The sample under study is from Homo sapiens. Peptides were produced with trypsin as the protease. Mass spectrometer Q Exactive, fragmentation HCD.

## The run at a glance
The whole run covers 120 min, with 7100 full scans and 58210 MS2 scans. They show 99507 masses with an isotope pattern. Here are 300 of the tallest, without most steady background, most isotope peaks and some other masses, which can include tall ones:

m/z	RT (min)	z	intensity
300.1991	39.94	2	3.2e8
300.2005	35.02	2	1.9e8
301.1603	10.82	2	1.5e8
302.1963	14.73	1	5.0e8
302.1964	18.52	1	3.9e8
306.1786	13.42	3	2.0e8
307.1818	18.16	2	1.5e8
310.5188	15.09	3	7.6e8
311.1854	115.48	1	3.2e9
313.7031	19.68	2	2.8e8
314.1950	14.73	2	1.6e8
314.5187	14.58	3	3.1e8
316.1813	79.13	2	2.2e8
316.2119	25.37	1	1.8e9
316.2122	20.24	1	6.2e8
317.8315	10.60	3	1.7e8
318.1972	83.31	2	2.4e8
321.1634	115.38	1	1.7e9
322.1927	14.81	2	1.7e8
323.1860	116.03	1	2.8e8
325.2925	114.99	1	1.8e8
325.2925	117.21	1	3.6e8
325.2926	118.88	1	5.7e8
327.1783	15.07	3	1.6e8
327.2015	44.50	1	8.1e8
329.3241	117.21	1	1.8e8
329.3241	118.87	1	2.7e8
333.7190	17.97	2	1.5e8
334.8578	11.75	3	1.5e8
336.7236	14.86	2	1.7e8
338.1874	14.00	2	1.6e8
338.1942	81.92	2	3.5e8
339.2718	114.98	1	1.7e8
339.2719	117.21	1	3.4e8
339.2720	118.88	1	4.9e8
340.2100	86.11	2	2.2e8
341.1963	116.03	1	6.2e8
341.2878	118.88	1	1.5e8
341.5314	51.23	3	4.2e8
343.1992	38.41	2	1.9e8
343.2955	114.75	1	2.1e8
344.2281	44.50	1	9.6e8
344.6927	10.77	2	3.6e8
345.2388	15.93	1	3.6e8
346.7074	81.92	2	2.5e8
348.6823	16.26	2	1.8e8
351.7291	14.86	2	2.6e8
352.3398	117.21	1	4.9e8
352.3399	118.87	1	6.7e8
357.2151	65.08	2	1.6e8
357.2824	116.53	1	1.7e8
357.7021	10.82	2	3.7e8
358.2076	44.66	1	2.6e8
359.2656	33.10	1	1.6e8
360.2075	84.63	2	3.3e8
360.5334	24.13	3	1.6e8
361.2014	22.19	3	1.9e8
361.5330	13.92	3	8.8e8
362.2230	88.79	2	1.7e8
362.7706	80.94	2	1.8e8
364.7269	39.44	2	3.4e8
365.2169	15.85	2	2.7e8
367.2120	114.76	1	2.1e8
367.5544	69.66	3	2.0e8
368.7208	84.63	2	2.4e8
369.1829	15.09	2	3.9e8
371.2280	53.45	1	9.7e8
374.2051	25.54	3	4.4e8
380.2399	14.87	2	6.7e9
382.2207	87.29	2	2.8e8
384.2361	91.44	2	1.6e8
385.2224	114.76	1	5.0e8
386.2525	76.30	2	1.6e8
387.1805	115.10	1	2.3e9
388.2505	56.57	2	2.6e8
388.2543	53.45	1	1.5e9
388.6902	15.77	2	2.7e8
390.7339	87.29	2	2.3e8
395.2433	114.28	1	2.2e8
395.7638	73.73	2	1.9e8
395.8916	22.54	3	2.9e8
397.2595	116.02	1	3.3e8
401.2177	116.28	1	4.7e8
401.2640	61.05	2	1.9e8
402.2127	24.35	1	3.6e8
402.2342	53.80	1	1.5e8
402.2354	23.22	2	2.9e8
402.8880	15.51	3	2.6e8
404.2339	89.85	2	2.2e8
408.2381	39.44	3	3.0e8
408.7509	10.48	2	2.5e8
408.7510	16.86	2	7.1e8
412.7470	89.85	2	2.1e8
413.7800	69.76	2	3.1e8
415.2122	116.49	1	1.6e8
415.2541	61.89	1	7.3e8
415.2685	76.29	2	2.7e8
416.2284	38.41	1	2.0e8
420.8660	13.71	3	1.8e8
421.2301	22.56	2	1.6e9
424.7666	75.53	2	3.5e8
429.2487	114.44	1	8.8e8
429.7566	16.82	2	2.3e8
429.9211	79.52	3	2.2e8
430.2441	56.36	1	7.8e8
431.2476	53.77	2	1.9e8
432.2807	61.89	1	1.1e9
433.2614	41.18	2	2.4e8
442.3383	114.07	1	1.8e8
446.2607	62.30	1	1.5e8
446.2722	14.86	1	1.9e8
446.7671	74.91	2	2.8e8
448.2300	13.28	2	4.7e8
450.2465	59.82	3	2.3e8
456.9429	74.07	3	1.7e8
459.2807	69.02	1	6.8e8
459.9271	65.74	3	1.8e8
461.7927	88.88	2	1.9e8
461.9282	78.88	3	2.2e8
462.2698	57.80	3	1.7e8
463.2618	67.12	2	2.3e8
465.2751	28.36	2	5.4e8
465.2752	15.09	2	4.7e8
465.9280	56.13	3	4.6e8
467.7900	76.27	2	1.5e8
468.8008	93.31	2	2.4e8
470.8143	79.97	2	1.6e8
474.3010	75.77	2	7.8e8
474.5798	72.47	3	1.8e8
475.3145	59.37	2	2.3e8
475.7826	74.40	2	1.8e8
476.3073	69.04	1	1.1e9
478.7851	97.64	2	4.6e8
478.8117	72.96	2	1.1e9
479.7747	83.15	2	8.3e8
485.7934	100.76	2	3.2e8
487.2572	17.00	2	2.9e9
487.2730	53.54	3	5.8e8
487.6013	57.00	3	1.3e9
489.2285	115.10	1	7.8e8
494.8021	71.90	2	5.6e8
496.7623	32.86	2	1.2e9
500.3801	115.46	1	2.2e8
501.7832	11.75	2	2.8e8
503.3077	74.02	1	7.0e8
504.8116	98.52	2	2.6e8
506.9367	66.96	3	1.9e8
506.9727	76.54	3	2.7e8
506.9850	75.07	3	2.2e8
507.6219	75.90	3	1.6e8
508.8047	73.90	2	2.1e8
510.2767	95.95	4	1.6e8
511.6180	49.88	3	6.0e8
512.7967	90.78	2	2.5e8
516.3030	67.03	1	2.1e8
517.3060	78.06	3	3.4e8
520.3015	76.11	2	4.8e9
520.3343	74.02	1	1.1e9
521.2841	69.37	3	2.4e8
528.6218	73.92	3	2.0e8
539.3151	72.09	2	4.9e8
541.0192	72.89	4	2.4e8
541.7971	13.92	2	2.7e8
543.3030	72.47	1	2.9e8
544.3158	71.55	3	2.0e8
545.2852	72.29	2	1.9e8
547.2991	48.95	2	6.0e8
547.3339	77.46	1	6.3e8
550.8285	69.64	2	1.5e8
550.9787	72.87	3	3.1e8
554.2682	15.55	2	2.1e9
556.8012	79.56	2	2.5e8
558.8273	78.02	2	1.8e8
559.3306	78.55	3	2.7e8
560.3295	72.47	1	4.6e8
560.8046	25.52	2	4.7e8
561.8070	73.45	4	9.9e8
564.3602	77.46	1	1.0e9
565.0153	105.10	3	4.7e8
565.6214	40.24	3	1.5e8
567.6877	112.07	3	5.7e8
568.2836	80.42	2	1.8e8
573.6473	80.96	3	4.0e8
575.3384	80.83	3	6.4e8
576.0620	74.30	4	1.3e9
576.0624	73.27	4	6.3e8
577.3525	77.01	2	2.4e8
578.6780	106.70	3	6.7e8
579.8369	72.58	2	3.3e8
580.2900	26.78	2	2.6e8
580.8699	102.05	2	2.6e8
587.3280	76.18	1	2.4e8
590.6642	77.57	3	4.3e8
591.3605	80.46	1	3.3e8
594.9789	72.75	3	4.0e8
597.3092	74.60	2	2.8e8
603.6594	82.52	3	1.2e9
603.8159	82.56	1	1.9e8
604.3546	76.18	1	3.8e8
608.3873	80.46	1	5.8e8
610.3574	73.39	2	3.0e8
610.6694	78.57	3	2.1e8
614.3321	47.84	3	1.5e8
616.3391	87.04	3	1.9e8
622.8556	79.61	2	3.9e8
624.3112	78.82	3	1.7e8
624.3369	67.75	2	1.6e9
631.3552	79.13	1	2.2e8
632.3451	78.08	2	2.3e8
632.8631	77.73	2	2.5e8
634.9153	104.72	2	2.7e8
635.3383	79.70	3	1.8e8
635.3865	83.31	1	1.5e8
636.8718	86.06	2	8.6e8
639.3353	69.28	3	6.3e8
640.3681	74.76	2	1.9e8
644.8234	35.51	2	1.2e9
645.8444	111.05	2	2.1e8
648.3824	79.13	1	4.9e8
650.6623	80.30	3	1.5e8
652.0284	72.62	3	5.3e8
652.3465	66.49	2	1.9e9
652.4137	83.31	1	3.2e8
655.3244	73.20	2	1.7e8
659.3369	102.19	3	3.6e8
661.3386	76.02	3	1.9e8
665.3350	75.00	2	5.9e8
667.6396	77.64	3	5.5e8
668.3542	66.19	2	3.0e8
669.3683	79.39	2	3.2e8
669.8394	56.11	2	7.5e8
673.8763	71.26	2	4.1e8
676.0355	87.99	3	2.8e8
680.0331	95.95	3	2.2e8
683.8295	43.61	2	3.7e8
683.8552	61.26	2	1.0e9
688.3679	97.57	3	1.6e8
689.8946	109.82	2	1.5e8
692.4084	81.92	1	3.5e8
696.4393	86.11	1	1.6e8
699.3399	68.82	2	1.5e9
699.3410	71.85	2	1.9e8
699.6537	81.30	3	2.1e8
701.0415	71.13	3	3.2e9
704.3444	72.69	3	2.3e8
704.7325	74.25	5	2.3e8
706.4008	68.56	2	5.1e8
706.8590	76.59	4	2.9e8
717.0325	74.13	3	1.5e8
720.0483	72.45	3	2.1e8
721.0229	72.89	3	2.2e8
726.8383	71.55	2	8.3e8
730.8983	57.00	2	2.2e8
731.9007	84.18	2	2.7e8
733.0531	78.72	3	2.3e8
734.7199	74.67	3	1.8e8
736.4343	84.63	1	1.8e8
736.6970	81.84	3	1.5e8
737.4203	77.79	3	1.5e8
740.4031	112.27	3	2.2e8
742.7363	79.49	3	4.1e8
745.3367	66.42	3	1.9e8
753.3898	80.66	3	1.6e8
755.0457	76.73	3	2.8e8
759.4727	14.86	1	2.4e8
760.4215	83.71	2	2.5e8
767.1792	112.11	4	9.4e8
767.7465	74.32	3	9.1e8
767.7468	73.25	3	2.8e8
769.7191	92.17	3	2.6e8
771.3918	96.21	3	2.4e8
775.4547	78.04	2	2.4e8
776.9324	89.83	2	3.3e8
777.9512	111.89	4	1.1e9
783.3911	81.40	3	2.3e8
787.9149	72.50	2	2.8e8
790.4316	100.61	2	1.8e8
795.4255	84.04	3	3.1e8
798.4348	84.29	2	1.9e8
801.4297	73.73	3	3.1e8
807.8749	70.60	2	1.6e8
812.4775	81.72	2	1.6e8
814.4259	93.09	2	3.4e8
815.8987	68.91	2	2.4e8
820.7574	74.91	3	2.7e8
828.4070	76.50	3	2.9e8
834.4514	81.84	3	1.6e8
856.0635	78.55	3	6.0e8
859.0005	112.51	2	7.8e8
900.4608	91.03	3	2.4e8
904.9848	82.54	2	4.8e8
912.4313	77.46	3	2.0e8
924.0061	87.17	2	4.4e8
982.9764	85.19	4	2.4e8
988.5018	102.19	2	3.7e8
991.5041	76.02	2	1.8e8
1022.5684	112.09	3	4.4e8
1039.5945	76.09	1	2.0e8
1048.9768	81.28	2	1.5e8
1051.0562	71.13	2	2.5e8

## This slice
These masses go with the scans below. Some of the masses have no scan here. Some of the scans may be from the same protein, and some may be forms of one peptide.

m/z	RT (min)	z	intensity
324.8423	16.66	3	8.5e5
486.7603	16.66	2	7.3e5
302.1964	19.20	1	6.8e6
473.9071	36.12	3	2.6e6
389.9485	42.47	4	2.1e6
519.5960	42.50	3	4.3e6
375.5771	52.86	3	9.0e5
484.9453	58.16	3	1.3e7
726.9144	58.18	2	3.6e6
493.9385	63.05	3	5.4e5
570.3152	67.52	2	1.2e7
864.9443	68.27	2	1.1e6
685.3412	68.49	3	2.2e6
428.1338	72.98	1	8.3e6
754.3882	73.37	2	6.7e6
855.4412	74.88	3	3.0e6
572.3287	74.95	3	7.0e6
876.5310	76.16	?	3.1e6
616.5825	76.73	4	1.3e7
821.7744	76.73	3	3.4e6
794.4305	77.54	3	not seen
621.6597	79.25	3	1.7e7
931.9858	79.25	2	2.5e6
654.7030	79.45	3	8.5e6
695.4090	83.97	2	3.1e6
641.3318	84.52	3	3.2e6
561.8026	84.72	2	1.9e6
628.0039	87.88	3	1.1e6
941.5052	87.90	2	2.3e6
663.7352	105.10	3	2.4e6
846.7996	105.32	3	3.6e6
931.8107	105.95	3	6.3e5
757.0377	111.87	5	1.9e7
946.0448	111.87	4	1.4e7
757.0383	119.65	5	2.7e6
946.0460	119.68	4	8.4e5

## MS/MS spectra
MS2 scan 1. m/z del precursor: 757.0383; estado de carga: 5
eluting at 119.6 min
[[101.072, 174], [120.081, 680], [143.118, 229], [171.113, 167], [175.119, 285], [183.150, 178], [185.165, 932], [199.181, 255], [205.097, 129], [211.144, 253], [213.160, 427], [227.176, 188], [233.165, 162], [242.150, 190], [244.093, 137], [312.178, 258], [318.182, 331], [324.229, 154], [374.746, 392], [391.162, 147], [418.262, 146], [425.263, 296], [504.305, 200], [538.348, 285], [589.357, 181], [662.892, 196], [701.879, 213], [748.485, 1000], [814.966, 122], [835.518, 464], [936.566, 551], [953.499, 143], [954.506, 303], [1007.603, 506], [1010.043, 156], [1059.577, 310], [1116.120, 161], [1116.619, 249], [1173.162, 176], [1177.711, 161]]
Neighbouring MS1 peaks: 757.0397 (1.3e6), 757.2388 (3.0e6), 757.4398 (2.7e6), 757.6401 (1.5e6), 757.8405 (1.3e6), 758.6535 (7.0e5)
Rank 1: VLQDFIIISSQHLHEFPLILIFGIATSPIIIHR
Match confidence: 0.90
Protein: Origin recognition complex subunit 3 (ORC3, Q9UBD5)
Ion assignments:
imm(Q): 101.072
imm(F): 120.081
int GI-CO: 143.118
int GI: 171.113
y1: 175.119
int PL-CO: 183.150
a2: 185.165
int II-CO: 199.181
int FG: 205.097
int PL: 211.144
b2: 213.160
int II: 227.176
int LQ: 242.150
int QD: 244.093
y2: 312.178
int IFG: 318.182
int PLI: 324.229
y6²⁺: 374.746
int QDF: 391.162
y7²⁺: 418.262
y3: 425.263
y9²⁺: 504.305
y4: 538.348
y11²⁺: 589.357
y12²⁺: 662.892
y6: 748.485
y7: 835.518
y8: 936.566
b16²⁺: 954.506
y9: 1007.603
b18²⁺: 1059.577
b19²⁺: 1116.120
b19²⁺ 13C: 1116.619
y11: 1177.711

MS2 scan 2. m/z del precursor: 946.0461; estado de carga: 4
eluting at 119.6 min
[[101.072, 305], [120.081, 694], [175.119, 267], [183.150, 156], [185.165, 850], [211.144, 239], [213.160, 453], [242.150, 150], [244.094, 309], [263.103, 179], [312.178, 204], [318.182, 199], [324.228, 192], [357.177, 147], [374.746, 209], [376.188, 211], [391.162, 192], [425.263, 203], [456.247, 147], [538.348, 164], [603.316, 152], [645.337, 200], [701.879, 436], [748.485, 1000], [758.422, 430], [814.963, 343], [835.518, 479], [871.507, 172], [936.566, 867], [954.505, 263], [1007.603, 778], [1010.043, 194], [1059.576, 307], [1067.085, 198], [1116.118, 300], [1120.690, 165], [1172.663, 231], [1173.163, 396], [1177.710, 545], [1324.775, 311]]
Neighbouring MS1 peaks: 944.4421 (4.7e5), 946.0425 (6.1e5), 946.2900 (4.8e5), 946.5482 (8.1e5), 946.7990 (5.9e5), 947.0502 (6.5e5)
Same neutral mass as scan 1, at another charge and at about the same time. Shared peaks include scan 1's y3, y4, y6, y6²⁺, y7, y8, y9 and y11.
Rank 1: VLQDFIIISSQHLHEFPLILIFGIATSPIIIHR
Match confidence: 0.99
Protein: Origin recognition complex subunit 3 (ORC3, Q9UBD5)
Ion assignments:
imm(Q): 101.072
imm(F): 120.081
y1: 175.119
int PL-CO: 183.150
a2: 185.165
int PL: 211.144
b2: 213.160
int LQ: 242.150
int QD: 244.094
int DF: 263.103
y2: 312.178
int IFG: 318.182
int PLI: 324.228
int LQD: 357.177
y6²⁺: 374.746
int DFI: 376.188
int QDF: 391.162
y3: 425.263
b4: 456.247
y4: 538.348
b5: 603.316
y6: 748.485
y7: 835.518
y8: 936.566
b16²⁺: 954.505
y9: 1007.603
b18²⁺: 1059.576
b19²⁺: 1116.118
y10: 1120.690
b20²⁺: 1172.663
b20²⁺ 13C: 1173.163
y11: 1177.710
y12: 1324.775

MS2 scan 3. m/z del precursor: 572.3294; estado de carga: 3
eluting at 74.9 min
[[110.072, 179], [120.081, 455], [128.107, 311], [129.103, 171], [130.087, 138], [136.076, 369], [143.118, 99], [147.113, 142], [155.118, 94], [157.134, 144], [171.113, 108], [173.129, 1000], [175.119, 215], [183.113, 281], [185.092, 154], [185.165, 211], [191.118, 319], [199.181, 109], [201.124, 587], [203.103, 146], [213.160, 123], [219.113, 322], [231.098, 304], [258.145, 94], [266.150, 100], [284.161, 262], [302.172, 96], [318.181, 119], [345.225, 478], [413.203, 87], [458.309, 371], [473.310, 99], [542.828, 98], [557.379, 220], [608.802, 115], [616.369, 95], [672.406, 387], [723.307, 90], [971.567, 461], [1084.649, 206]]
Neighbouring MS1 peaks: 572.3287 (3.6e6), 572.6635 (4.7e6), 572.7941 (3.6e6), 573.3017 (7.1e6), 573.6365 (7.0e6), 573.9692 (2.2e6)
Rank 1: VTTVTEIGK[GG]DVIGLR
Match confidence: 0.99
Protein: Coatomer subunit alpha (COPA, P53621)
Ion assignments:
int IG-CO: 143.118
int IG: 171.113
a2: 173.129
y1: 175.119
b2-H2O: 183.113
int TT-H2O: 185.092
int VI-CO: 185.165
b2: 201.124
int TT: 203.103
int VI: 213.160
int TE: 231.098
b3-H2O: 284.161
b3: 302.172
y3: 345.225
y4: 458.309
y9²⁺: 542.828
y5: 557.379
y6: 672.406
y8: 971.567
y9: 1084.649

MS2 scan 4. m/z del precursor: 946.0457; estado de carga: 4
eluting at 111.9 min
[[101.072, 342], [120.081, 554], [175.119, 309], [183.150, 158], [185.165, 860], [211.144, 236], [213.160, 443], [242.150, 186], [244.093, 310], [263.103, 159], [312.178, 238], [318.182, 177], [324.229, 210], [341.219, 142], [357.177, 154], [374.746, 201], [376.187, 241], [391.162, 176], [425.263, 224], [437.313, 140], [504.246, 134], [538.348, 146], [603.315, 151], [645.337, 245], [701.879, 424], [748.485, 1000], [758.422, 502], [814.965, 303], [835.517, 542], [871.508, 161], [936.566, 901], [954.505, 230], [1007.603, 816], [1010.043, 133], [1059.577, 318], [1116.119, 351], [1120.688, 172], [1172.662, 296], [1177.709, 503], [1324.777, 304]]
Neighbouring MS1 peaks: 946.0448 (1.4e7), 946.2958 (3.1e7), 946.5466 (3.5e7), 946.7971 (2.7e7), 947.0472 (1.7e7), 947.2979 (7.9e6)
Same neutral mass as scan 1, at another charge, but 8 min earlier. Recurring here: that scan's y3, y4, y6, y6²⁺, y7, y8, y9 and y11.
Rank 1: VLQDFIIISSQHLHEFPLILIFGIATSPIIIHR
Match confidence: 0.99
Protein: Origin recognition complex subunit 3 (ORC3, Q9UBD5)
Ion assignments:
imm(Q): 101.072
imm(F): 120.081
y1: 175.119
int PL-CO: 183.150
a2: 185.165
int PL: 211.144
b2: 213.160
int LQ: 242.150
int QD: 244.093
int DF: 263.103
y2: 312.178
int IFG: 318.182
int PLI: 324.229
b3: 341.219
int LQD: 357.177
y6²⁺: 374.746
int DFI: 376.187
int QDF: 391.162
y3: 425.263
int PLIL: 437.313
int LQDF: 504.246
y4: 538.348
b5: 603.315
y6: 748.485
y7: 835.517
y8: 936.566
b16²⁺: 954.505
y9: 1007.603
b18²⁺: 1059.577
b19²⁺: 1116.119
y10: 1120.688
b20²⁺: 1172.662
y11: 1177.709
y12: 1324.777

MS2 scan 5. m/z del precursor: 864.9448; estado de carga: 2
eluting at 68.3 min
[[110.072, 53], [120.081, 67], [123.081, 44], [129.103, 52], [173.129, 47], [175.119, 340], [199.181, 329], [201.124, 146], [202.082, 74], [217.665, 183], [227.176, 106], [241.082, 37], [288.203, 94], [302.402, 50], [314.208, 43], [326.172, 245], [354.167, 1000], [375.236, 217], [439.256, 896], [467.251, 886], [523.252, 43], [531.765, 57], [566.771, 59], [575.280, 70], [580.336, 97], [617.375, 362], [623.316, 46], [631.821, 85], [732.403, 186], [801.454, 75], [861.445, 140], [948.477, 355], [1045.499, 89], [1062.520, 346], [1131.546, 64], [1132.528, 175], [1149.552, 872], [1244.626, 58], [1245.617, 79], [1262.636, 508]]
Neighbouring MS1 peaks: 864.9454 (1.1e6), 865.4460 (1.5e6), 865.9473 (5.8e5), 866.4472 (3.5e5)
Rank 1: [Gln->pyro-Glu]-QELILSNSEDK[GG]SIR
Match confidence: 0.99
Protein: Coatomer subunit alpha (COPA, P53621)
Ion assignments:
int LS-CO: 173.129
y1: 175.119
int LI-CO: 199.181
int LS: 201.124
int SN: 202.082
int LI: 227.176
b2: 241.082
y2: 288.203
int ILS: 314.208
a3: 326.172
b3: 354.167
y3: 375.236
a4: 439.256
b4: 467.251
y8-NH3²⁺: 523.252
y8²⁺: 531.765
y9-NH3²⁺: 566.771
y9²⁺: 575.280
b5: 580.336
y4: 617.375
y10²⁺: 631.821
y5: 732.403
y6: 861.445
y7: 948.477
y8-NH3: 1045.499
y8: 1062.520
y9-H2O: 1131.546
y9-NH3: 1132.528
y9: 1149.552
y10-H2O: 1244.626
y10-NH3: 1245.617
y10: 1262.636

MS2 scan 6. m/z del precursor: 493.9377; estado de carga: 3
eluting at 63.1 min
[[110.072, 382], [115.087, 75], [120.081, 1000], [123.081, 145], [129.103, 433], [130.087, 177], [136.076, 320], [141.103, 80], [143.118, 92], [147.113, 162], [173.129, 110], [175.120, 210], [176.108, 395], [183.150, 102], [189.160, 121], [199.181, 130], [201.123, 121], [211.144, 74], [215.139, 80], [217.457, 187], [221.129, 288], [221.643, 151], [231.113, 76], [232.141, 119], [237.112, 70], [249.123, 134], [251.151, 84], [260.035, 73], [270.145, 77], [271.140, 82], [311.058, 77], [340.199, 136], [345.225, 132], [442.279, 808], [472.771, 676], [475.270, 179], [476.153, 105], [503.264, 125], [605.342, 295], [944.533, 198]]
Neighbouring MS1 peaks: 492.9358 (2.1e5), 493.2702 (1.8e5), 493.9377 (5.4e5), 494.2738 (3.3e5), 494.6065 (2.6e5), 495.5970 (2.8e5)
Rank 1: FTSSLPK[GG]YPLGR
Match confidence: 0.99
Protein: Origin recognition complex subunit 3 (ORC3, Q9UBD5)
Ion assignments:
imm(F): 120.081
imm(Y): 136.076
int SL-CO: 173.129
y1: 175.120
int LP-CO: 183.150
int SL: 201.123
int LP: 211.144
a2: 221.129
y4²⁺: 221.643
b2-H2O: 231.113
y2: 232.141
b2: 249.123
int PK[GG]: 340.199
y3: 345.225
y4: 442.279
y7²⁺: 472.771
int PK[GG]Y: 503.264
y5: 605.342
y7: 944.533

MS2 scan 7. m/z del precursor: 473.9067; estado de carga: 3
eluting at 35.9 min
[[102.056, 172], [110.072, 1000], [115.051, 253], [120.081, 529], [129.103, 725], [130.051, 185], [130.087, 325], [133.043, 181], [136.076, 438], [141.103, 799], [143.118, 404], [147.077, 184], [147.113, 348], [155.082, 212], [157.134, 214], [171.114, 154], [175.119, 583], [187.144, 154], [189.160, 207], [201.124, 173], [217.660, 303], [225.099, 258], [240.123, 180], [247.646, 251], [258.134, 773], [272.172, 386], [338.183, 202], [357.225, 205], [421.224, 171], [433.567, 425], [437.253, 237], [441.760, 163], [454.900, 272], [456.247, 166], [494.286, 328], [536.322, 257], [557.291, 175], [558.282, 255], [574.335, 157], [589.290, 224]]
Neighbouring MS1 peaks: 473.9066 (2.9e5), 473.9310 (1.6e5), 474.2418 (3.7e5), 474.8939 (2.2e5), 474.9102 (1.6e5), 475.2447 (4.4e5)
Rank 1: K[GG]YDEVLHM[Oxidation]VR
Match confidence: 0.90
Protein: Coatomer subunit alpha (COPA, P53621)
Ion assignments:
imm(E): 102.056
imm(H): 110.072
imm(Y): 136.076
y1: 175.119
y3-CH4SO: 357.225
y3: 421.224
y4-CH4SO: 494.286
y9-CH4SO²⁺: 557.291
y4: 558.282
y9²⁺: 589.290

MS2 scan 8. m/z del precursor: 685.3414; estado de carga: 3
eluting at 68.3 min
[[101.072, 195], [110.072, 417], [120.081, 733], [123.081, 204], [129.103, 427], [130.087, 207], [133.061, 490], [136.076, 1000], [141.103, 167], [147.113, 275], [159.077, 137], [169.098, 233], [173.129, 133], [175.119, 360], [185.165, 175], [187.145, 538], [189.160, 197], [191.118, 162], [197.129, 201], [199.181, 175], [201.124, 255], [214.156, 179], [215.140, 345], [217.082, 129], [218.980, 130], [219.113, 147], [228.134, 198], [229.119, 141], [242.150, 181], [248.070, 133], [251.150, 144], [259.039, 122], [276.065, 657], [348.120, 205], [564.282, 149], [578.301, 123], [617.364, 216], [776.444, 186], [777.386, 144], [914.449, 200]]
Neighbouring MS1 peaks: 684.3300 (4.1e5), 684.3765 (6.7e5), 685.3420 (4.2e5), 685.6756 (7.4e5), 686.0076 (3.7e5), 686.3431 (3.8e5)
Rank 1: DC[Carbamidomethyl]YPAVQK[GG]TTLVIM[Oxidation]ER
Match confidence: 0.90
Protein: Importin subunit beta-1 (KPNB1, Q14974)
Ion assignments:
imm(Q): 101.072
imm(Y): 136.076
y1: 175.119
a2: 248.070
b2: 276.065
y4: 564.282
y6: 776.444

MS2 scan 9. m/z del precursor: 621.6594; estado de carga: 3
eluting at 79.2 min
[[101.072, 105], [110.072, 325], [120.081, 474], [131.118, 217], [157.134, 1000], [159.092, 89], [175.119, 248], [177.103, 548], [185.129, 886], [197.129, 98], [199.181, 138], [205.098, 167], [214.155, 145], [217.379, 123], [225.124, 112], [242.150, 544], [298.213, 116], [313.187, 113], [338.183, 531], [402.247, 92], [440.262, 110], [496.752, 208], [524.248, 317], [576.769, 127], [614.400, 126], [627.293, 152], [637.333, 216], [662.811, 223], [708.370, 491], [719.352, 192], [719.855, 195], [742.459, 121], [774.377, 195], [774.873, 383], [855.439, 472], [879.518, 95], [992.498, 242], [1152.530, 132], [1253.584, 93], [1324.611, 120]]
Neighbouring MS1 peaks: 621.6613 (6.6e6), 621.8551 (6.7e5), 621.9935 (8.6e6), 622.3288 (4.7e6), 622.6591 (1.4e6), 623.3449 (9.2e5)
Rank 1: ALIQLATC[Carbamidomethyl]HFALGEYR
Match confidence: 0.99
Protein: Integrator complex subunit 10 (INTS10, Q9NVR2)
Ion assignments:
imm(Q): 101.072
imm(H): 110.072
imm(F): 120.081
a2: 157.134
y1: 175.119
b2: 185.129
int IQ-CO: 214.155
int IQ: 242.150
b3: 298.213
int QLA: 313.187
y2: 338.183
y8²⁺: 496.752
y4: 524.248
y9²⁺: 576.769
y10²⁺: 627.293
y5: 637.333
y11²⁺: 662.811
y6: 708.370
y12²⁺: 719.352
y12²⁺ 13C: 719.855
y13-H2O²⁺: 774.377
y13-NH3²⁺: 774.873
y7: 855.439
y8: 992.498
y9: 1152.530
y10: 1253.584
y11: 1324.611

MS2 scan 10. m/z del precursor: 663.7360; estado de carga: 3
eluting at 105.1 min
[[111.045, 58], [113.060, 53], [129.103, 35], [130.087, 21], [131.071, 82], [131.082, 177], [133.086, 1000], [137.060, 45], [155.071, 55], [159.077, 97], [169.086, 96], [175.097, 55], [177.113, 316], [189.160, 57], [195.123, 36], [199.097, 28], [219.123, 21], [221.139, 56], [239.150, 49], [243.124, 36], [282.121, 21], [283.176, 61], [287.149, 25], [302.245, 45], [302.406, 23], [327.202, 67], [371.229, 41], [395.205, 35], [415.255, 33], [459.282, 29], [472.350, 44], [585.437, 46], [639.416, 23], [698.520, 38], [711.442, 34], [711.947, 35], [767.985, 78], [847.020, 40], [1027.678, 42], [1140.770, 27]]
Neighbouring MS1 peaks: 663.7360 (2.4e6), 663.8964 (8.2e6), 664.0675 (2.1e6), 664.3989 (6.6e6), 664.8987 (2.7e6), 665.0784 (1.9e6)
Rank 1: unassigned

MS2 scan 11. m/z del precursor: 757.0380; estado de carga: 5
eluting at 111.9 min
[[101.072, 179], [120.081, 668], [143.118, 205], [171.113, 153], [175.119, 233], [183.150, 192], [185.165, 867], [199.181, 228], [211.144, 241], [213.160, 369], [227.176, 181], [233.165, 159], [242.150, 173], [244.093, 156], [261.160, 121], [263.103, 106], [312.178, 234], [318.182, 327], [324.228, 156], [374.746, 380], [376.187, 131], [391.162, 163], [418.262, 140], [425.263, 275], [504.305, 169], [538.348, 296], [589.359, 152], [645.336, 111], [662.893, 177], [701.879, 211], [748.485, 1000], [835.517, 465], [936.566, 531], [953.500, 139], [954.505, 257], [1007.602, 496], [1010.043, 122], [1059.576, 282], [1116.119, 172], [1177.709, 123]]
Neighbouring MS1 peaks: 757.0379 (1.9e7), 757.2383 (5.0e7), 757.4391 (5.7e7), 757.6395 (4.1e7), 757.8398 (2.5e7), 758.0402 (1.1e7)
Same neutral mass as scan 4, in a different charge state and at about the same time. The peaks in common include scan 4's y3, y4, y6, y6²⁺, y7, y8, y9 and y11.
Rank 1: VLQDFIIISSQHLHEFPLILIFGIATSPIIIHR
Match confidence: 0.90
Protein: Origin recognition complex subunit 3 (ORC3, Q9UBD5)
Ion assignments:
imm(Q): 101.072
imm(F): 120.081
int GI-CO: 143.118
int GI: 171.113
y1: 175.119
int PL-CO: 183.150
a2: 185.165
int II-CO: 199.181
int PL: 211.144
b2: 213.160
int II: 227.176
int FI-CO: 233.165
int LQ: 242.150
int QD: 244.093
int FI: 261.160
int DF: 263.103
y2: 312.178
int IFG: 318.182
int PLI: 324.228
y6²⁺: 374.746
int DFI: 376.187
int QDF: 391.162
y7²⁺: 418.262
y3: 425.263
y9²⁺: 504.305
y4: 538.348
y11²⁺: 589.359
y12²⁺: 662.893
y6: 748.485
y7: 835.517
y8: 936.566
b16²⁺: 954.505
y9: 1007.602
b18²⁺: 1059.576
b19²⁺: 1116.119
y11: 1177.709

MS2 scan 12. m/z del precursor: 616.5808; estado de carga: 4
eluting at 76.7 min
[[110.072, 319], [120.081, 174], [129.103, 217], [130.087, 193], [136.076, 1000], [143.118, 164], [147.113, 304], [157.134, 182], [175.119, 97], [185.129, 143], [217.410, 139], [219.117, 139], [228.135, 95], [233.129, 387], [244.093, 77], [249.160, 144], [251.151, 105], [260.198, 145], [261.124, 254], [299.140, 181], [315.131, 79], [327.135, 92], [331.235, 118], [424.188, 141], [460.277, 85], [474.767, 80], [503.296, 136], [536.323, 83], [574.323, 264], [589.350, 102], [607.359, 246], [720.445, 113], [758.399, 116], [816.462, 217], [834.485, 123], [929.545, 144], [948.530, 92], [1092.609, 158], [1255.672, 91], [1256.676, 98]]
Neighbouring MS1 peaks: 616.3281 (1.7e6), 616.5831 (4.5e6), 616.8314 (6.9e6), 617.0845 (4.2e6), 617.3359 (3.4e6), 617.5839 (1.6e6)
Rank 1: IALHTALNNPYYYLK[GG]NEALK
Match confidence: 0.99
Protein: Origin recognition complex subunit 3 (ORC3, Q9UBD5)
Ion assignments:
imm(H): 110.072
y1-H2O: 129.103
y1-NH3: 130.087
imm(Y): 136.076
y1: 147.113
a2: 157.134
b2: 185.129
int LN: 228.135
int PY-CO: 233.129
int NE: 244.093
int LH: 251.151
y2: 260.198
int PY: 261.124
int YY-CO: 299.140
int NEA: 315.131
int YY: 327.135
y3: 331.235
int PYY: 424.188
y4: 460.277
b9²⁺: 474.767
b5: 536.323
y5: 574.323
b6-H2O: 589.350
b6: 607.359
b7: 720.445
y11²⁺: 758.399
y6: 816.462
b8: 834.485
y7: 929.545
b9: 948.530
y8: 1092.609
y9: 1255.672
y9 13C: 1256.676

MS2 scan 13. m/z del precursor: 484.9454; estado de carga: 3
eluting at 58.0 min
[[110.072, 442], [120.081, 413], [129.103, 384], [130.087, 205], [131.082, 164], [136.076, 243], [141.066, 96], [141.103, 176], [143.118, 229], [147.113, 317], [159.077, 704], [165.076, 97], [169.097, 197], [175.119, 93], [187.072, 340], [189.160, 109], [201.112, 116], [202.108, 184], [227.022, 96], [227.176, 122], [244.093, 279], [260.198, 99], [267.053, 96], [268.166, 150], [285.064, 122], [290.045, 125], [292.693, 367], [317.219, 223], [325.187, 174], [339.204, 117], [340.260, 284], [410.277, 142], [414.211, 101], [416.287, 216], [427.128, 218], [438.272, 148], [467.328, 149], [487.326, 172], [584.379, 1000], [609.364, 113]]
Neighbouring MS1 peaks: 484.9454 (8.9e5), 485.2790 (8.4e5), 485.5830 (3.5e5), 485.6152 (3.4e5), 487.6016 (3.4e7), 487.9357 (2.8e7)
Rank 1: DAGLK[GG]NGVPAVGLK
Match confidence: 0.99
Protein: Coatomer subunit alpha (COPA, P53621)
Ion assignments:
y1-H2O: 129.103
y1-NH3: 130.087
int PA-CO: 141.103
y1: 147.113
a2: 159.077
int PA: 169.097
b2: 187.072
b3: 244.093
y2: 260.198
int VPA: 268.166
y6²⁺: 292.693
y3: 317.219
int GVPA: 325.187
int K[GG]NG: 414.211
y4: 416.287
int PAVGL: 438.272
y5: 487.326
y6: 584.379

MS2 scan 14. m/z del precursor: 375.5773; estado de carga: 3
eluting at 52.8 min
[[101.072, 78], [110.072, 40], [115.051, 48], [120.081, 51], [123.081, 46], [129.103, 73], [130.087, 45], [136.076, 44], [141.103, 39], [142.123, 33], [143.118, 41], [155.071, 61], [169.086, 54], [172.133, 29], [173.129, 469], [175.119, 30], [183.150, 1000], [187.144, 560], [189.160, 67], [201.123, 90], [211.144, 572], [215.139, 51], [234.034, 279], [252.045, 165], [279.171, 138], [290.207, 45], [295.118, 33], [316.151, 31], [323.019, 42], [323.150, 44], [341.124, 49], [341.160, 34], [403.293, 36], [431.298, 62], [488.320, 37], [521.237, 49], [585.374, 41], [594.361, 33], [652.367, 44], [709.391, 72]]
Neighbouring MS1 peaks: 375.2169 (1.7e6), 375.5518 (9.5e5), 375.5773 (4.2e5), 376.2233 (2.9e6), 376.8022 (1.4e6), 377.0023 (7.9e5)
Rank 1: K[GG]IIAPLVTR
Match confidence: 0.90
Protein: Procollagen-lysine,2-oxoglutarate 5-dioxygenase 2 (PLOD2, O00469)
Ion assignments:
y1: 175.119
y4: 488.320
y5: 585.374

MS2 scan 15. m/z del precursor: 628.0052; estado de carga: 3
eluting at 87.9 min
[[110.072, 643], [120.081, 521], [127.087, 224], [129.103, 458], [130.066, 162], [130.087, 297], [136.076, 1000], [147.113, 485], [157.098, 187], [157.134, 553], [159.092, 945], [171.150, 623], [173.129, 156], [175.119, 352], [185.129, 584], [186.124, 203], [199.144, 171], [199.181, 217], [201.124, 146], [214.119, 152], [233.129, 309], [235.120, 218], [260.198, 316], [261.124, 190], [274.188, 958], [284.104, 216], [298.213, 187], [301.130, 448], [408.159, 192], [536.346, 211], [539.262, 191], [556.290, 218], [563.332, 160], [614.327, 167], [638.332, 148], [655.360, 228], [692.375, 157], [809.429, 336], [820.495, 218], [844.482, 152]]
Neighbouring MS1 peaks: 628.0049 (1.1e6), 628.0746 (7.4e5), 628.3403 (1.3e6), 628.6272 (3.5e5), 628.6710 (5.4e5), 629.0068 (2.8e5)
Rank 1: VGVWNVPYM[Oxidation]ANVYLIK
Match confidence: 0.90
Protein: Procollagen-lysine,2-oxoglutarate 5-dioxygenase 2 (PLOD2, O00469)
Ion assignments:
a2: 129.103
y1-NH3: 130.087
imm(Y): 136.076
y1: 147.113
b2: 157.098
imm(W): 159.092
y2: 260.198
int PYM[Oxidation]: 408.159
y4: 536.346
b5-NH3: 539.262
b5: 556.290
y10²⁺: 614.327
b6-NH3: 638.332
b6: 655.360
y7: 820.495

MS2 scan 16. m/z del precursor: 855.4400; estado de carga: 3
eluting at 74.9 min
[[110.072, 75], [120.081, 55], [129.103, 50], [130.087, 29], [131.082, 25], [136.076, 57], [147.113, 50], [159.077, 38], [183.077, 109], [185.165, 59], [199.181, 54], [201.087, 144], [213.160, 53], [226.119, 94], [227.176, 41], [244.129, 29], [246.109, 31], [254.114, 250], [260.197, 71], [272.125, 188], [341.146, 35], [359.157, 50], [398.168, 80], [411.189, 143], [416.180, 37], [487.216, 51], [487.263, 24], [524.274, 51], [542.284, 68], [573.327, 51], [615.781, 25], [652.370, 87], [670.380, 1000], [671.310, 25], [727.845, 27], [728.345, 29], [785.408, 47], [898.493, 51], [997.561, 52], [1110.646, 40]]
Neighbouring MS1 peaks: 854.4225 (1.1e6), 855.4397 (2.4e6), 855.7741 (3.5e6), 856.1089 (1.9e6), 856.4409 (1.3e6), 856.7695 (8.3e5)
Rank 1: [Acetyl]-ASASGAM[Oxidation]AK[GG]HEQILVLDPPTDLK
Match confidence: 0.99
Protein: Vesicle-associated membrane protein-associated protein A (VAPA, Q9P0L0)
Ion assignments:
imm(H): 110.072
y1-H2O: 129.103
y1-NH3: 130.087
int SA-CO: 131.082
y1: 147.113
int SA: 159.077
b2-H2O: 183.077
int LV-CO: 185.165
int IL-CO: 199.181
b2: 201.087
int LV: 213.160
int IL: 227.176
a3: 244.129
int SAS: 246.109
b3-H2O: 254.114
y2: 260.197
b3: 272.125
b4-H2O: 341.146
b4: 359.157
b5-H2O: 398.168
int DPPT: 411.189
b5: 416.180
b6: 487.216
int PPTDL: 524.274
y5: 573.327
y6-H2O: 652.370
y6: 670.380
b13²⁺: 727.845
b13²⁺ 13C: 728.345
y7: 785.408
y8: 898.493
y9: 997.561
y10: 1110.646

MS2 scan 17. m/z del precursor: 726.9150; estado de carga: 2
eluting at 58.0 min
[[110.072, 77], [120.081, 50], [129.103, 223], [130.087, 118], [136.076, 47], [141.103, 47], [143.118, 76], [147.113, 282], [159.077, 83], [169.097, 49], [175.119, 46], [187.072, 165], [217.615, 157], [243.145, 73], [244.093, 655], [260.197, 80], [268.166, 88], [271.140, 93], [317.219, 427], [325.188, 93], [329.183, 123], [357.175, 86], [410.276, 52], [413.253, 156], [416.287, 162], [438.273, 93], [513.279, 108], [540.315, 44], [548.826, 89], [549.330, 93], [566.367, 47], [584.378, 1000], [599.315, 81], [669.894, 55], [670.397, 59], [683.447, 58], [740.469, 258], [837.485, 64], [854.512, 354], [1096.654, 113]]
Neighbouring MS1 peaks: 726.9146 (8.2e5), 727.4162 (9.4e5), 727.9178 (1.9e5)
The same neutral mass as scan 13, at another charge and at about the same time. The peaks in common include that scan's b2, b3, y1, y2, y3, y4 and y6.
Rank 1: DAGLK[GG]NGVPAVGLK
Match confidence: 0.99
Protein: Coatomer subunit alpha (COPA, P53621)
Ion assignments:
y1-H2O: 129.103
y1-NH3: 130.087
int PA-CO: 141.103
y1: 147.113
a2: 159.077
int PA: 169.097
b2: 187.072
b3: 244.093
y2: 260.197
int VPA: 268.166
int NGV: 271.140
y3: 317.219
int GVPA: 325.188
a4: 329.183
b4: 357.175
int GLK[GG]: 413.253
y4: 416.287
int PAVGL: 438.273
int K[GG]NGV: 513.279
y10-NH3²⁺: 540.315
y10²⁺: 548.826
y10²⁺ 13C: 549.330
y6: 584.378
b5: 599.315
y7: 683.447
y8: 740.469
y9-NH3: 837.485
y9: 854.512
y10: 1096.654

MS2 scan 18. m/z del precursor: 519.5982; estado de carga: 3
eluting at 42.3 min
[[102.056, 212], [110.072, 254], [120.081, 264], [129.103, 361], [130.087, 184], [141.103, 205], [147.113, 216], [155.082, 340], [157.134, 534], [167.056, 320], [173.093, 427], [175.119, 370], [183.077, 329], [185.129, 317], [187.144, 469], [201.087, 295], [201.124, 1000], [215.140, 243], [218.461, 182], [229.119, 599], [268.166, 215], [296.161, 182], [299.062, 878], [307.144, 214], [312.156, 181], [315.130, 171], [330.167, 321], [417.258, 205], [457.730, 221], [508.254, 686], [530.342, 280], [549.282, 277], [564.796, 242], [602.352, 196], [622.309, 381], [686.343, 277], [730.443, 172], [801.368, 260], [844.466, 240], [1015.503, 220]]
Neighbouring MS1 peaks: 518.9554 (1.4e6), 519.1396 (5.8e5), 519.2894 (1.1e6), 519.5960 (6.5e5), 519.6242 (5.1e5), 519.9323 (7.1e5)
Rank 1: EAIN[Deamidated]ITLDHK[GG]C[Carbamidomethyl]K
Match confidence: 0.90
Protein: Procollagen-lysine,2-oxoglutarate 5-dioxygenase 2 (PLOD2, O00469)
Ion assignments:
a1: 102.056
imm(H): 110.072
y1-H2O: 129.103
y1-NH3: 130.087
y1: 147.113
a2: 173.093
b2-H2O: 183.077
b2: 201.087
b3-H2O: 296.161
y2: 307.144
int N[Deamidated]IT-H2O: 312.156
int N[Deamidated]IT: 330.167
y6²⁺: 457.730
y7²⁺: 508.254
y3: 549.282
y8²⁺: 564.796
y9²⁺: 622.309
y4: 686.343
y5: 801.368
y7: 1015.503

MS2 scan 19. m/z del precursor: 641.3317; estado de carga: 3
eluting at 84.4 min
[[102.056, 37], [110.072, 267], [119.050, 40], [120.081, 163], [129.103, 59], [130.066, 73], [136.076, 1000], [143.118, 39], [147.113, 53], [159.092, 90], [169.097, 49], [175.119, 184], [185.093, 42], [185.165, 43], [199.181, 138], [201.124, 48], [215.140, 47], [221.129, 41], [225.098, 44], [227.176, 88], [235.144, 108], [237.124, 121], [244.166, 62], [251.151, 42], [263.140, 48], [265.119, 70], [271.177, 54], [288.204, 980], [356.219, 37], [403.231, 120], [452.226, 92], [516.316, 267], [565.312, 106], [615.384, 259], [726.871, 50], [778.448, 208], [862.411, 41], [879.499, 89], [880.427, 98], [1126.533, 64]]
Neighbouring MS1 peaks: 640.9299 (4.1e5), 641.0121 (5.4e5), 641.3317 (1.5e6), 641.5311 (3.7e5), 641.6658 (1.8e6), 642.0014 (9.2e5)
Rank 1: LNSHIWEYTYVLDIR
Match confidence: 0.99
Protein: UDP-glucose:glycoprotein glucosyltransferase 2 (UGGT2, Q9NYU1)
Ion assignments:
imm(E): 102.056
imm(H): 110.072
imm(Y): 136.076
imm(W): 159.092
y1: 175.119
int SH: 225.098
int YV-CO: 235.144
int YT-CO: 237.124
int HI: 251.151
int YV: 263.140
int YT: 265.119
y2-NH3: 271.177
y2: 288.204
y3: 403.231
b4: 452.226
y4: 516.316
b5: 565.312
y5: 615.384
y6: 778.448
y7: 879.499
b7: 880.427
b9-H2O: 1126.533

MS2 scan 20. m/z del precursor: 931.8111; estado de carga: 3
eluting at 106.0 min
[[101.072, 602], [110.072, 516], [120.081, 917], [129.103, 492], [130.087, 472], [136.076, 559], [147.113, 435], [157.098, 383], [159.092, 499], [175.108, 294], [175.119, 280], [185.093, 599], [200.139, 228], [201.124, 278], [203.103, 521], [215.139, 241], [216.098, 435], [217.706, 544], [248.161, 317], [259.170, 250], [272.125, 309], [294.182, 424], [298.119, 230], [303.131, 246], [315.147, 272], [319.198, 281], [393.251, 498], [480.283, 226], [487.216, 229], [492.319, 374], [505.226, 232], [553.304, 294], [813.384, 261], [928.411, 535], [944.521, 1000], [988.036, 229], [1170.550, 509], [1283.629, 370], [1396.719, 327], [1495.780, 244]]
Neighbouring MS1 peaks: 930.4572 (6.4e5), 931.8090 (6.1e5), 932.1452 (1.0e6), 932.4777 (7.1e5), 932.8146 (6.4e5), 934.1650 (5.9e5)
Rank 1: TTSSQWQSPPVVVILK[GG]DMESFATK
Match confidence: 0.99
Protein: Origin recognition complex subunit 3 (ORC3, Q9UBD5)
Ion assignments:
imm(Q): 101.072
imm(F): 120.081
y1-H2O: 129.103
y1-NH3: 130.087
y1: 147.113
imm(W): 159.092
a2: 175.108
b2-H2O: 185.093
b2: 203.103
int SQ: 216.098
y2: 248.161
b3-H2O: 272.125
int PPV: 294.182
int SSQ: 303.131
int QW: 315.147
y3: 319.198
int PPVV: 393.251
b5-H2O: 487.216
int PPVVV: 492.319
b5: 505.226
y5: 553.304
y7: 813.384
y8: 928.411
y16²⁺: 944.521
y17²⁺: 988.036
y9: 1170.550
y10: 1283.629
y11: 1396.719
y12: 1495.780

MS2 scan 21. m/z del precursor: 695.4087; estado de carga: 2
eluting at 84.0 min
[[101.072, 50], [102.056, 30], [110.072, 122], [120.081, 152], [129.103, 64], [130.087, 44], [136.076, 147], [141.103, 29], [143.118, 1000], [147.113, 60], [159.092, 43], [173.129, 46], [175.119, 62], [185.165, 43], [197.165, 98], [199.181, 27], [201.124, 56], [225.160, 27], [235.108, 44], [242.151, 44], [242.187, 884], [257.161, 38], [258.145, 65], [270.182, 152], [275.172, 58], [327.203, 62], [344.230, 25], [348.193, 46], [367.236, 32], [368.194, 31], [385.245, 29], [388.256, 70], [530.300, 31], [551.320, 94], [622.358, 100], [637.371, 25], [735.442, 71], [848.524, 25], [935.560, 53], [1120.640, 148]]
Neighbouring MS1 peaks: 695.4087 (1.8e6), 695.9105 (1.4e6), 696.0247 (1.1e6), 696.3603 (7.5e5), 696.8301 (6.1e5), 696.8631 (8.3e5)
Rank 1: [Carbamidomethyl]-LVGQSIIAYLQK
Match confidence: 0.70
Protein: Coatomer subunit alpha (COPA, P53621), if the peptide is right
Ion assignments:
imm(Q): 101.072
y1-H2O: 129.103
y1-NH3: 130.087
imm(Y): 136.076
a1: 143.118
y1: 147.113
int SI-CO: 173.129
int SI: 201.124
int AY: 235.108
int LQ: 242.151
a2: 242.187
y2-H2O: 257.161
y2-NH3: 258.145
b2: 270.182
y2: 275.172
b3: 327.203
int IAY: 348.193
int SIIA: 385.245
y3: 388.256
y4: 551.320
y5: 622.358
b6-H2O: 637.371
y6: 735.442
y7: 848.524
y8: 935.560
y10: 1120.640

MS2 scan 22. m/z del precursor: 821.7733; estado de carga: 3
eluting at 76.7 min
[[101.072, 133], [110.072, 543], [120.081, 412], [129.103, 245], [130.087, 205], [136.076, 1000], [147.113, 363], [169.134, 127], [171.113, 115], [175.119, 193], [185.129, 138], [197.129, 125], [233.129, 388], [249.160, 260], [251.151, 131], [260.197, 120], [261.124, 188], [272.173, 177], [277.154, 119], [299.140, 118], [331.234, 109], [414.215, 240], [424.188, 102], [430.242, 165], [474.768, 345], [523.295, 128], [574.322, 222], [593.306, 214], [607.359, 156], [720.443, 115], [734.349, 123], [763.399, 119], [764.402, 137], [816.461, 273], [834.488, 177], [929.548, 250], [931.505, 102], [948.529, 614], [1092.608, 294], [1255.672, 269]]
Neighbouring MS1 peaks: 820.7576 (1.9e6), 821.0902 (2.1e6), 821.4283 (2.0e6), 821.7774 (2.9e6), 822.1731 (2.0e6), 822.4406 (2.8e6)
Same neutral mass as scan 12, at another charge and at about the same time. The peaks in common include that scan's y1, y2, y3, y5, y6, y7, y8 and y9.
Rank 1: IALHTALNNPYYYLK[GG]NEALK
Match confidence: 0.99
Protein: Origin recognition complex subunit 3 (ORC3, Q9UBD5)
Ion assignments:
imm(H): 110.072
y1-H2O: 129.103
y1-NH3: 130.087
imm(Y): 136.076
y1: 147.113
b2: 185.129
int PY-CO: 233.129
int YL-CO: 249.160
int LH: 251.151
y2: 260.197
int PY: 261.124
int YL: 277.154
y3: 331.234
int PYY: 424.188
b9²⁺: 474.768
b10²⁺: 523.295
y5: 574.322
b6: 607.359
b7: 720.443
y6: 816.461
b8: 834.488
y7: 929.548
b9-NH3: 931.505
b9: 948.529
y8: 1092.608
y9: 1255.672

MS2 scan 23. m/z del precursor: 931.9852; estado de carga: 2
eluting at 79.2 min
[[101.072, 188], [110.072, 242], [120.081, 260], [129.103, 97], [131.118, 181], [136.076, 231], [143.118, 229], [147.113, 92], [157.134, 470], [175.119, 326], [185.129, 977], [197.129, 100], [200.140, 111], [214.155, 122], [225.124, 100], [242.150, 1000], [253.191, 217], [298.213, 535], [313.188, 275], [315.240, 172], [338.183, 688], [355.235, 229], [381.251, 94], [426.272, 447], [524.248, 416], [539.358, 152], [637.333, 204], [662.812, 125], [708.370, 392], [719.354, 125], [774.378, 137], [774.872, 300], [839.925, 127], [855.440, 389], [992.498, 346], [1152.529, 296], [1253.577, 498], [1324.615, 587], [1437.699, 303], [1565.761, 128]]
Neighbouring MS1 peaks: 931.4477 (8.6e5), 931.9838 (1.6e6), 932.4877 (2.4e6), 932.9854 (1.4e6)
Same neutral mass as scan 9, in a different charge state and at about the same time. Recurring here: that scan's y6, y7, y8, y9, y10, y11, y11²⁺ and y12²⁺.
Rank 1: ALIQLATC[Carbamidomethyl]HFALGEYR
Match confidence: 0.99
Protein: Integrator complex subunit 10 (INTS10, Q9NVR2)
Ion assignments:
imm(Q): 101.072
imm(H): 110.072
imm(F): 120.081
imm(Y): 136.076
a2: 157.134
y1: 175.119
b2: 185.129
int IQ-CO: 214.155
int IQ: 242.150
b3: 298.213
int QLA: 313.188
y2: 338.183
int LIQ: 355.235
b4: 426.272
y4: 524.248
b5: 539.358
y5: 637.333
y11²⁺: 662.812
y6: 708.370
y12²⁺: 719.354
y13-H2O²⁺: 774.378
y13-NH3²⁺: 774.872
y14²⁺: 839.925
y7: 855.440
y8: 992.498
y9: 1152.529
y10: 1253.577
y11: 1324.615
y12: 1437.699
y13: 1565.761

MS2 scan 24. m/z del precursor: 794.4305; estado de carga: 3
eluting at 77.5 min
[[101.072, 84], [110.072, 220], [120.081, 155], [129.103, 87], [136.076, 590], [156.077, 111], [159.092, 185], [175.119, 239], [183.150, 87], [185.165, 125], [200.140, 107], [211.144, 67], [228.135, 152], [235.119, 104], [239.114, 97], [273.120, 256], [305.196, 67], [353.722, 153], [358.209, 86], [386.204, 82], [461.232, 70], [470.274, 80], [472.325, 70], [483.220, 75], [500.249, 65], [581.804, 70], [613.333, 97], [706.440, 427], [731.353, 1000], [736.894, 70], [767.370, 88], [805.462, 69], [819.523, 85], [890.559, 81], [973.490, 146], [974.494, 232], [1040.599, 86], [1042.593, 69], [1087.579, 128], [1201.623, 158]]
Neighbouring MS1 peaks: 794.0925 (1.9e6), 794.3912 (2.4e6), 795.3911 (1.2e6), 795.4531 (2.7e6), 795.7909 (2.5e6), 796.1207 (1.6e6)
Rank 1: K[GG]VQHQDALQISDVVM[Oxidation]ASLLR
Match confidence: 0.90
Protein: Importin subunit beta-1 (KPNB1, Q14974)
Ion assignments:
imm(Q): 101.072
imm(H): 110.072
y1: 175.119
b7²⁺: 461.232
b3: 470.274
b9²⁺: 581.804
y7: 805.462
y10-CH4SO: 1042.593

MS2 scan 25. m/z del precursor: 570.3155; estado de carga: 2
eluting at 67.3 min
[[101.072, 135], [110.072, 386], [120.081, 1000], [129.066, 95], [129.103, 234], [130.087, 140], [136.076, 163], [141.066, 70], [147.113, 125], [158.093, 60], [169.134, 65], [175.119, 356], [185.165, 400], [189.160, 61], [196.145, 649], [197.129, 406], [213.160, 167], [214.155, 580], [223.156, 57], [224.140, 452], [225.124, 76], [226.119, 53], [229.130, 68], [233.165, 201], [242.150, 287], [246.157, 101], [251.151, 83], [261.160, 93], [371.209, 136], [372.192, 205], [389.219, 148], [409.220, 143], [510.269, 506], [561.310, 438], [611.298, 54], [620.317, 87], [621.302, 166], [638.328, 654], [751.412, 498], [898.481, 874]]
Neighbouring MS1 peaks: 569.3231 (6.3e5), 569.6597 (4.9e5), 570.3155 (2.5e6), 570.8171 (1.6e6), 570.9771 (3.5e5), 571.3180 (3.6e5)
Rank 1: QLFLQTYAR
Match confidence: 0.99
Protein: Coatomer subunit alpha (COPA, P53621)
Ion assignments:
a1: 101.072
imm(F): 120.081
imm(Y): 136.076
y1-NH3: 158.093
y1: 175.119
a2: 214.155
b2-H2O: 224.140
b2-NH3: 225.124
y2-NH3: 229.130
int LF-CO: 233.165
b2: 242.150
y2: 246.157
int LF: 261.160
b3-H2O: 371.209
b3-NH3: 372.192
b3: 389.219
y3: 409.220
y4: 510.269
prec-H2O²⁺: 561.310
y5-H2O: 620.317
y5-NH3: 621.302
y5: 638.328
y6: 751.412
y7: 898.481

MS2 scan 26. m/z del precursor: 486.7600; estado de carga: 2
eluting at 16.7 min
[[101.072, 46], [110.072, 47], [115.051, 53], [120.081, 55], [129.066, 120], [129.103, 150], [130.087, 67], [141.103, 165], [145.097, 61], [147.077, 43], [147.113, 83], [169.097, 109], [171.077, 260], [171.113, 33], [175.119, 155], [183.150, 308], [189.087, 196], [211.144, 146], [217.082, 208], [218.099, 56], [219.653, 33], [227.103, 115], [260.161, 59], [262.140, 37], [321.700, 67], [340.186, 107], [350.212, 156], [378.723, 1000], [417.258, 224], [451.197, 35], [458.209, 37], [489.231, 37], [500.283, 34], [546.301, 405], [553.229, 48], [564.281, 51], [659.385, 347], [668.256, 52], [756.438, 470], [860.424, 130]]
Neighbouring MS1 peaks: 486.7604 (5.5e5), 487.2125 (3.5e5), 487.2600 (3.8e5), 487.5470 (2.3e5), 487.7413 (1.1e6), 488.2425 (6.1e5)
Rank 1: TDPLEK[GG]R
Match confidence: 0.99
Protein: Zinc finger protein ubi-d4 (DPF2, Q92785)
Ion assignments:
y1: 175.119
int PL-CO: 183.150
a2: 189.087
int PL: 211.144
b2: 217.082
int PLE: 340.186
y5²⁺: 378.723
y2: 417.258
y3: 546.301
y4: 659.385
y5: 756.438

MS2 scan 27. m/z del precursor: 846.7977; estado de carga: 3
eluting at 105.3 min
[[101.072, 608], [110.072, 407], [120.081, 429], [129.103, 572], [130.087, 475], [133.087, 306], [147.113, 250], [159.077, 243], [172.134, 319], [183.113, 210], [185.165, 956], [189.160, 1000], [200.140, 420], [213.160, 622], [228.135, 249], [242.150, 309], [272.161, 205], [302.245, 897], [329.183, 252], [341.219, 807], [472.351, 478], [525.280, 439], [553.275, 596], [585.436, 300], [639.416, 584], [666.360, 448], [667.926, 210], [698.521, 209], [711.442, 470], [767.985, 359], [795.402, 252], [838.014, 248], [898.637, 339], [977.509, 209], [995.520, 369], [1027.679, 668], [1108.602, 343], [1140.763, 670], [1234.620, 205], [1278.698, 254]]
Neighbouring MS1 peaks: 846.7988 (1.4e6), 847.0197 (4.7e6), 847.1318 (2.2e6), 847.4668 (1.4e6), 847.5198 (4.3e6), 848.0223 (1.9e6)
Rank 1: VLQVLTNIFLYHDFSVQNFIK
Match confidence: 0.60
Protein: Origin recognition complex subunit 3 (ORC3, Q9UBD5), if the peptide is right
Ion assignments:
imm(Q): 101.072
imm(H): 110.072
imm(F): 120.081
y1-H2O: 129.103
y1-NH3: 130.087
y1: 147.113
a2: 185.165
b2: 213.160
int LTN: 329.183
b3: 341.219
y10: 1234.620

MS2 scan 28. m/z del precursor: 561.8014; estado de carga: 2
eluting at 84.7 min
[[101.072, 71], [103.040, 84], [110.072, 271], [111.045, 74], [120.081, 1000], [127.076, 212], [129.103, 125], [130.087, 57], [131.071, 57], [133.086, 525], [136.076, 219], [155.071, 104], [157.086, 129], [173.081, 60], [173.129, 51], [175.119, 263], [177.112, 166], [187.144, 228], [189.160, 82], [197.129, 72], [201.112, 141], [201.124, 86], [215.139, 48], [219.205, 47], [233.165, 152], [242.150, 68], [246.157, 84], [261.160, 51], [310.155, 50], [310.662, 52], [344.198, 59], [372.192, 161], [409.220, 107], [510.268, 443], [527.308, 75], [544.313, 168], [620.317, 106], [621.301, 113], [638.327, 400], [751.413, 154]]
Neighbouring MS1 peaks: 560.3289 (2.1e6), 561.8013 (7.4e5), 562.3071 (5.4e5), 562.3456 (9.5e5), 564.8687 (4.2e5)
Compared with scan 25, this peptide measures about 17.03 Da lighter. Shared peaks include scan 25's y1, y2, y3, y4, y5 and y6. Moved by the same mass: scan 25's b3 to 372.192.
Rank 1: [Gln->pyro-Glu]-QLFLQTYAR
Match confidence: 0.99
Protein: Coatomer subunit alpha (COPA, P53621)
Ion assignments:
imm(Q): 101.072
imm(F): 120.081
imm(Y): 136.076
y1: 175.119
a2: 197.129
int LF-CO: 233.165
int LQ: 242.150
y2: 246.157
int LF: 261.160
y5-H2O²⁺: 310.662
a3: 344.198
b3: 372.192
y3: 409.220
y4: 510.268
y5-H2O: 620.317
y5-NH3: 621.301
y5: 638.327
y6: 751.413

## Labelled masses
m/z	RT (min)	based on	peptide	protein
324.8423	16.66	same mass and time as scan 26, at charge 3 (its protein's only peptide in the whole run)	TDPLEK[GG]R	DPF2 (rests on one peptide)
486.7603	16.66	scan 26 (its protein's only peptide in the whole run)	TDPLEK[GG]R	DPF2 (rests on one peptide)
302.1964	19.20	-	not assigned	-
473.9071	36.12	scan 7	K[GG]YDEVLHM[Oxidation]VR	COPA
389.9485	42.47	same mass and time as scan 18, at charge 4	EAIN[Deamidated]ITLDHK[GG]C[Carbamidomethyl]K	PLOD2
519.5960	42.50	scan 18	EAIN[Deamidated]ITLDHK[GG]C[Carbamidomethyl]K	PLOD2
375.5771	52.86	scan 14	K[GG]IIAPLVTR	PLOD2
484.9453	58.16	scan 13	DAGLK[GG]NGVPAVGLK	COPA
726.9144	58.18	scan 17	DAGLK[GG]NGVPAVGLK	COPA
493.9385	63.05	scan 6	FTSSLPK[GG]YPLGR	ORC3
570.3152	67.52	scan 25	QLFLQTYAR	COPA
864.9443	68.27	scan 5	[Gln->pyro-Glu]-QELILSNSEDK[GG]SIR	COPA
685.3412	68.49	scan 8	DC[Carbamidomethyl]YPAVQK[GG]TTLVIM[Oxidation]ER	KPNB1
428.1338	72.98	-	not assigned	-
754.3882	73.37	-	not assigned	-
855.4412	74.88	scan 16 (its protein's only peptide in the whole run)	[Acetyl]-ASASGAM[Oxidation]AK[GG]HEQILVLDPPTDLK	VAPA (rests on one peptide)
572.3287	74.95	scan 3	VTTVTEIGK[GG]DVIGLR	COPA
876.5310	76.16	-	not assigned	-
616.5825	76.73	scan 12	IALHTALNNPYYYLK[GG]NEALK	ORC3
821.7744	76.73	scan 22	IALHTALNNPYYYLK[GG]NEALK	ORC3
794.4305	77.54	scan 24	K[GG]VQHQDALQISDVVM[Oxidation]ASLLR	KPNB1
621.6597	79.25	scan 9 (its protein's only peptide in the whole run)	ALIQLATC[Carbamidomethyl]HFALGEYR	INTS10 (rests on one peptide)
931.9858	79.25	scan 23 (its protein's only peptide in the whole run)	ALIQLATC[Carbamidomethyl]HFALGEYR	INTS10 (rests on one peptide)
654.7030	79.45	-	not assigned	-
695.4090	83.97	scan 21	[Carbamidomethyl]-LVGQSIIAYLQK (uncertain)	COPA, if the peptide is right
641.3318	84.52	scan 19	LNSHIWEYTYVLDIR	UGGT2
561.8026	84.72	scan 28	[Gln->pyro-Glu]-QLFLQTYAR	COPA
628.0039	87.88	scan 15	VGVWNVPYM[Oxidation]ANVYLIK	PLOD2
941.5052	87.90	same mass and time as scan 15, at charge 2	VGVWNVPYM[Oxidation]ANVYLIK	PLOD2
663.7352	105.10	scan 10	not assigned	-
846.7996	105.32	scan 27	VLQVLTNIFLYHDFSVQNFIK (uncertain)	ORC3, if the peptide is right
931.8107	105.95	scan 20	TTSSQWQSPPVVVILK[GG]DMESFATK	ORC3
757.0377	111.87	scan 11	VLQDFIIISSQHLHEFPLILIFGIATSPIIIHR	ORC3
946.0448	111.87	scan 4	VLQDFIIISSQHLHEFPLILIFGIATSPIIIHR	ORC3
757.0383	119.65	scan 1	VLQDFIIISSQHLHEFPLILIFGIATSPIIIHR	ORC3
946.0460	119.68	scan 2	VLQDFIIISSQHLHEFPLILIFGIATSPIIIHR	ORC3

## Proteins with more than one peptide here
- Scans 1, 2, 4, 6, 11, 12, 20 and 22: 4 peptides of Origin recognition complex subunit 3 (ORC3, Q9UBD5). These scans cover residues 205-261, 422-433 and 597-616 of its 711 residues. Scan 27 may belong here too.
- Scans 3, 5, 7, 13, 17, 25 and 28: 5 peptides of Coatomer subunit alpha (COPA, P53621). These scans cover residues 261-274, 607-616, 957-965, 989-1002 and 1203-1217 of its 1224 residues. Scan 21 may belong here too.
- Scans 8 and 24: 2 peptides of Importin subunit beta-1 (KPNB1, Q14974). These scans cover residues 542-557 and 594-613 of its 876 residues.
- Scans 14, 15 and 18: 3 peptides of Procollagen-lysine,2-oxoglutarate 5-dioxygenase 2 (PLOD2, O00469). These scans cover residues 206-217, 412-420 and 453-468 of its 737 residues.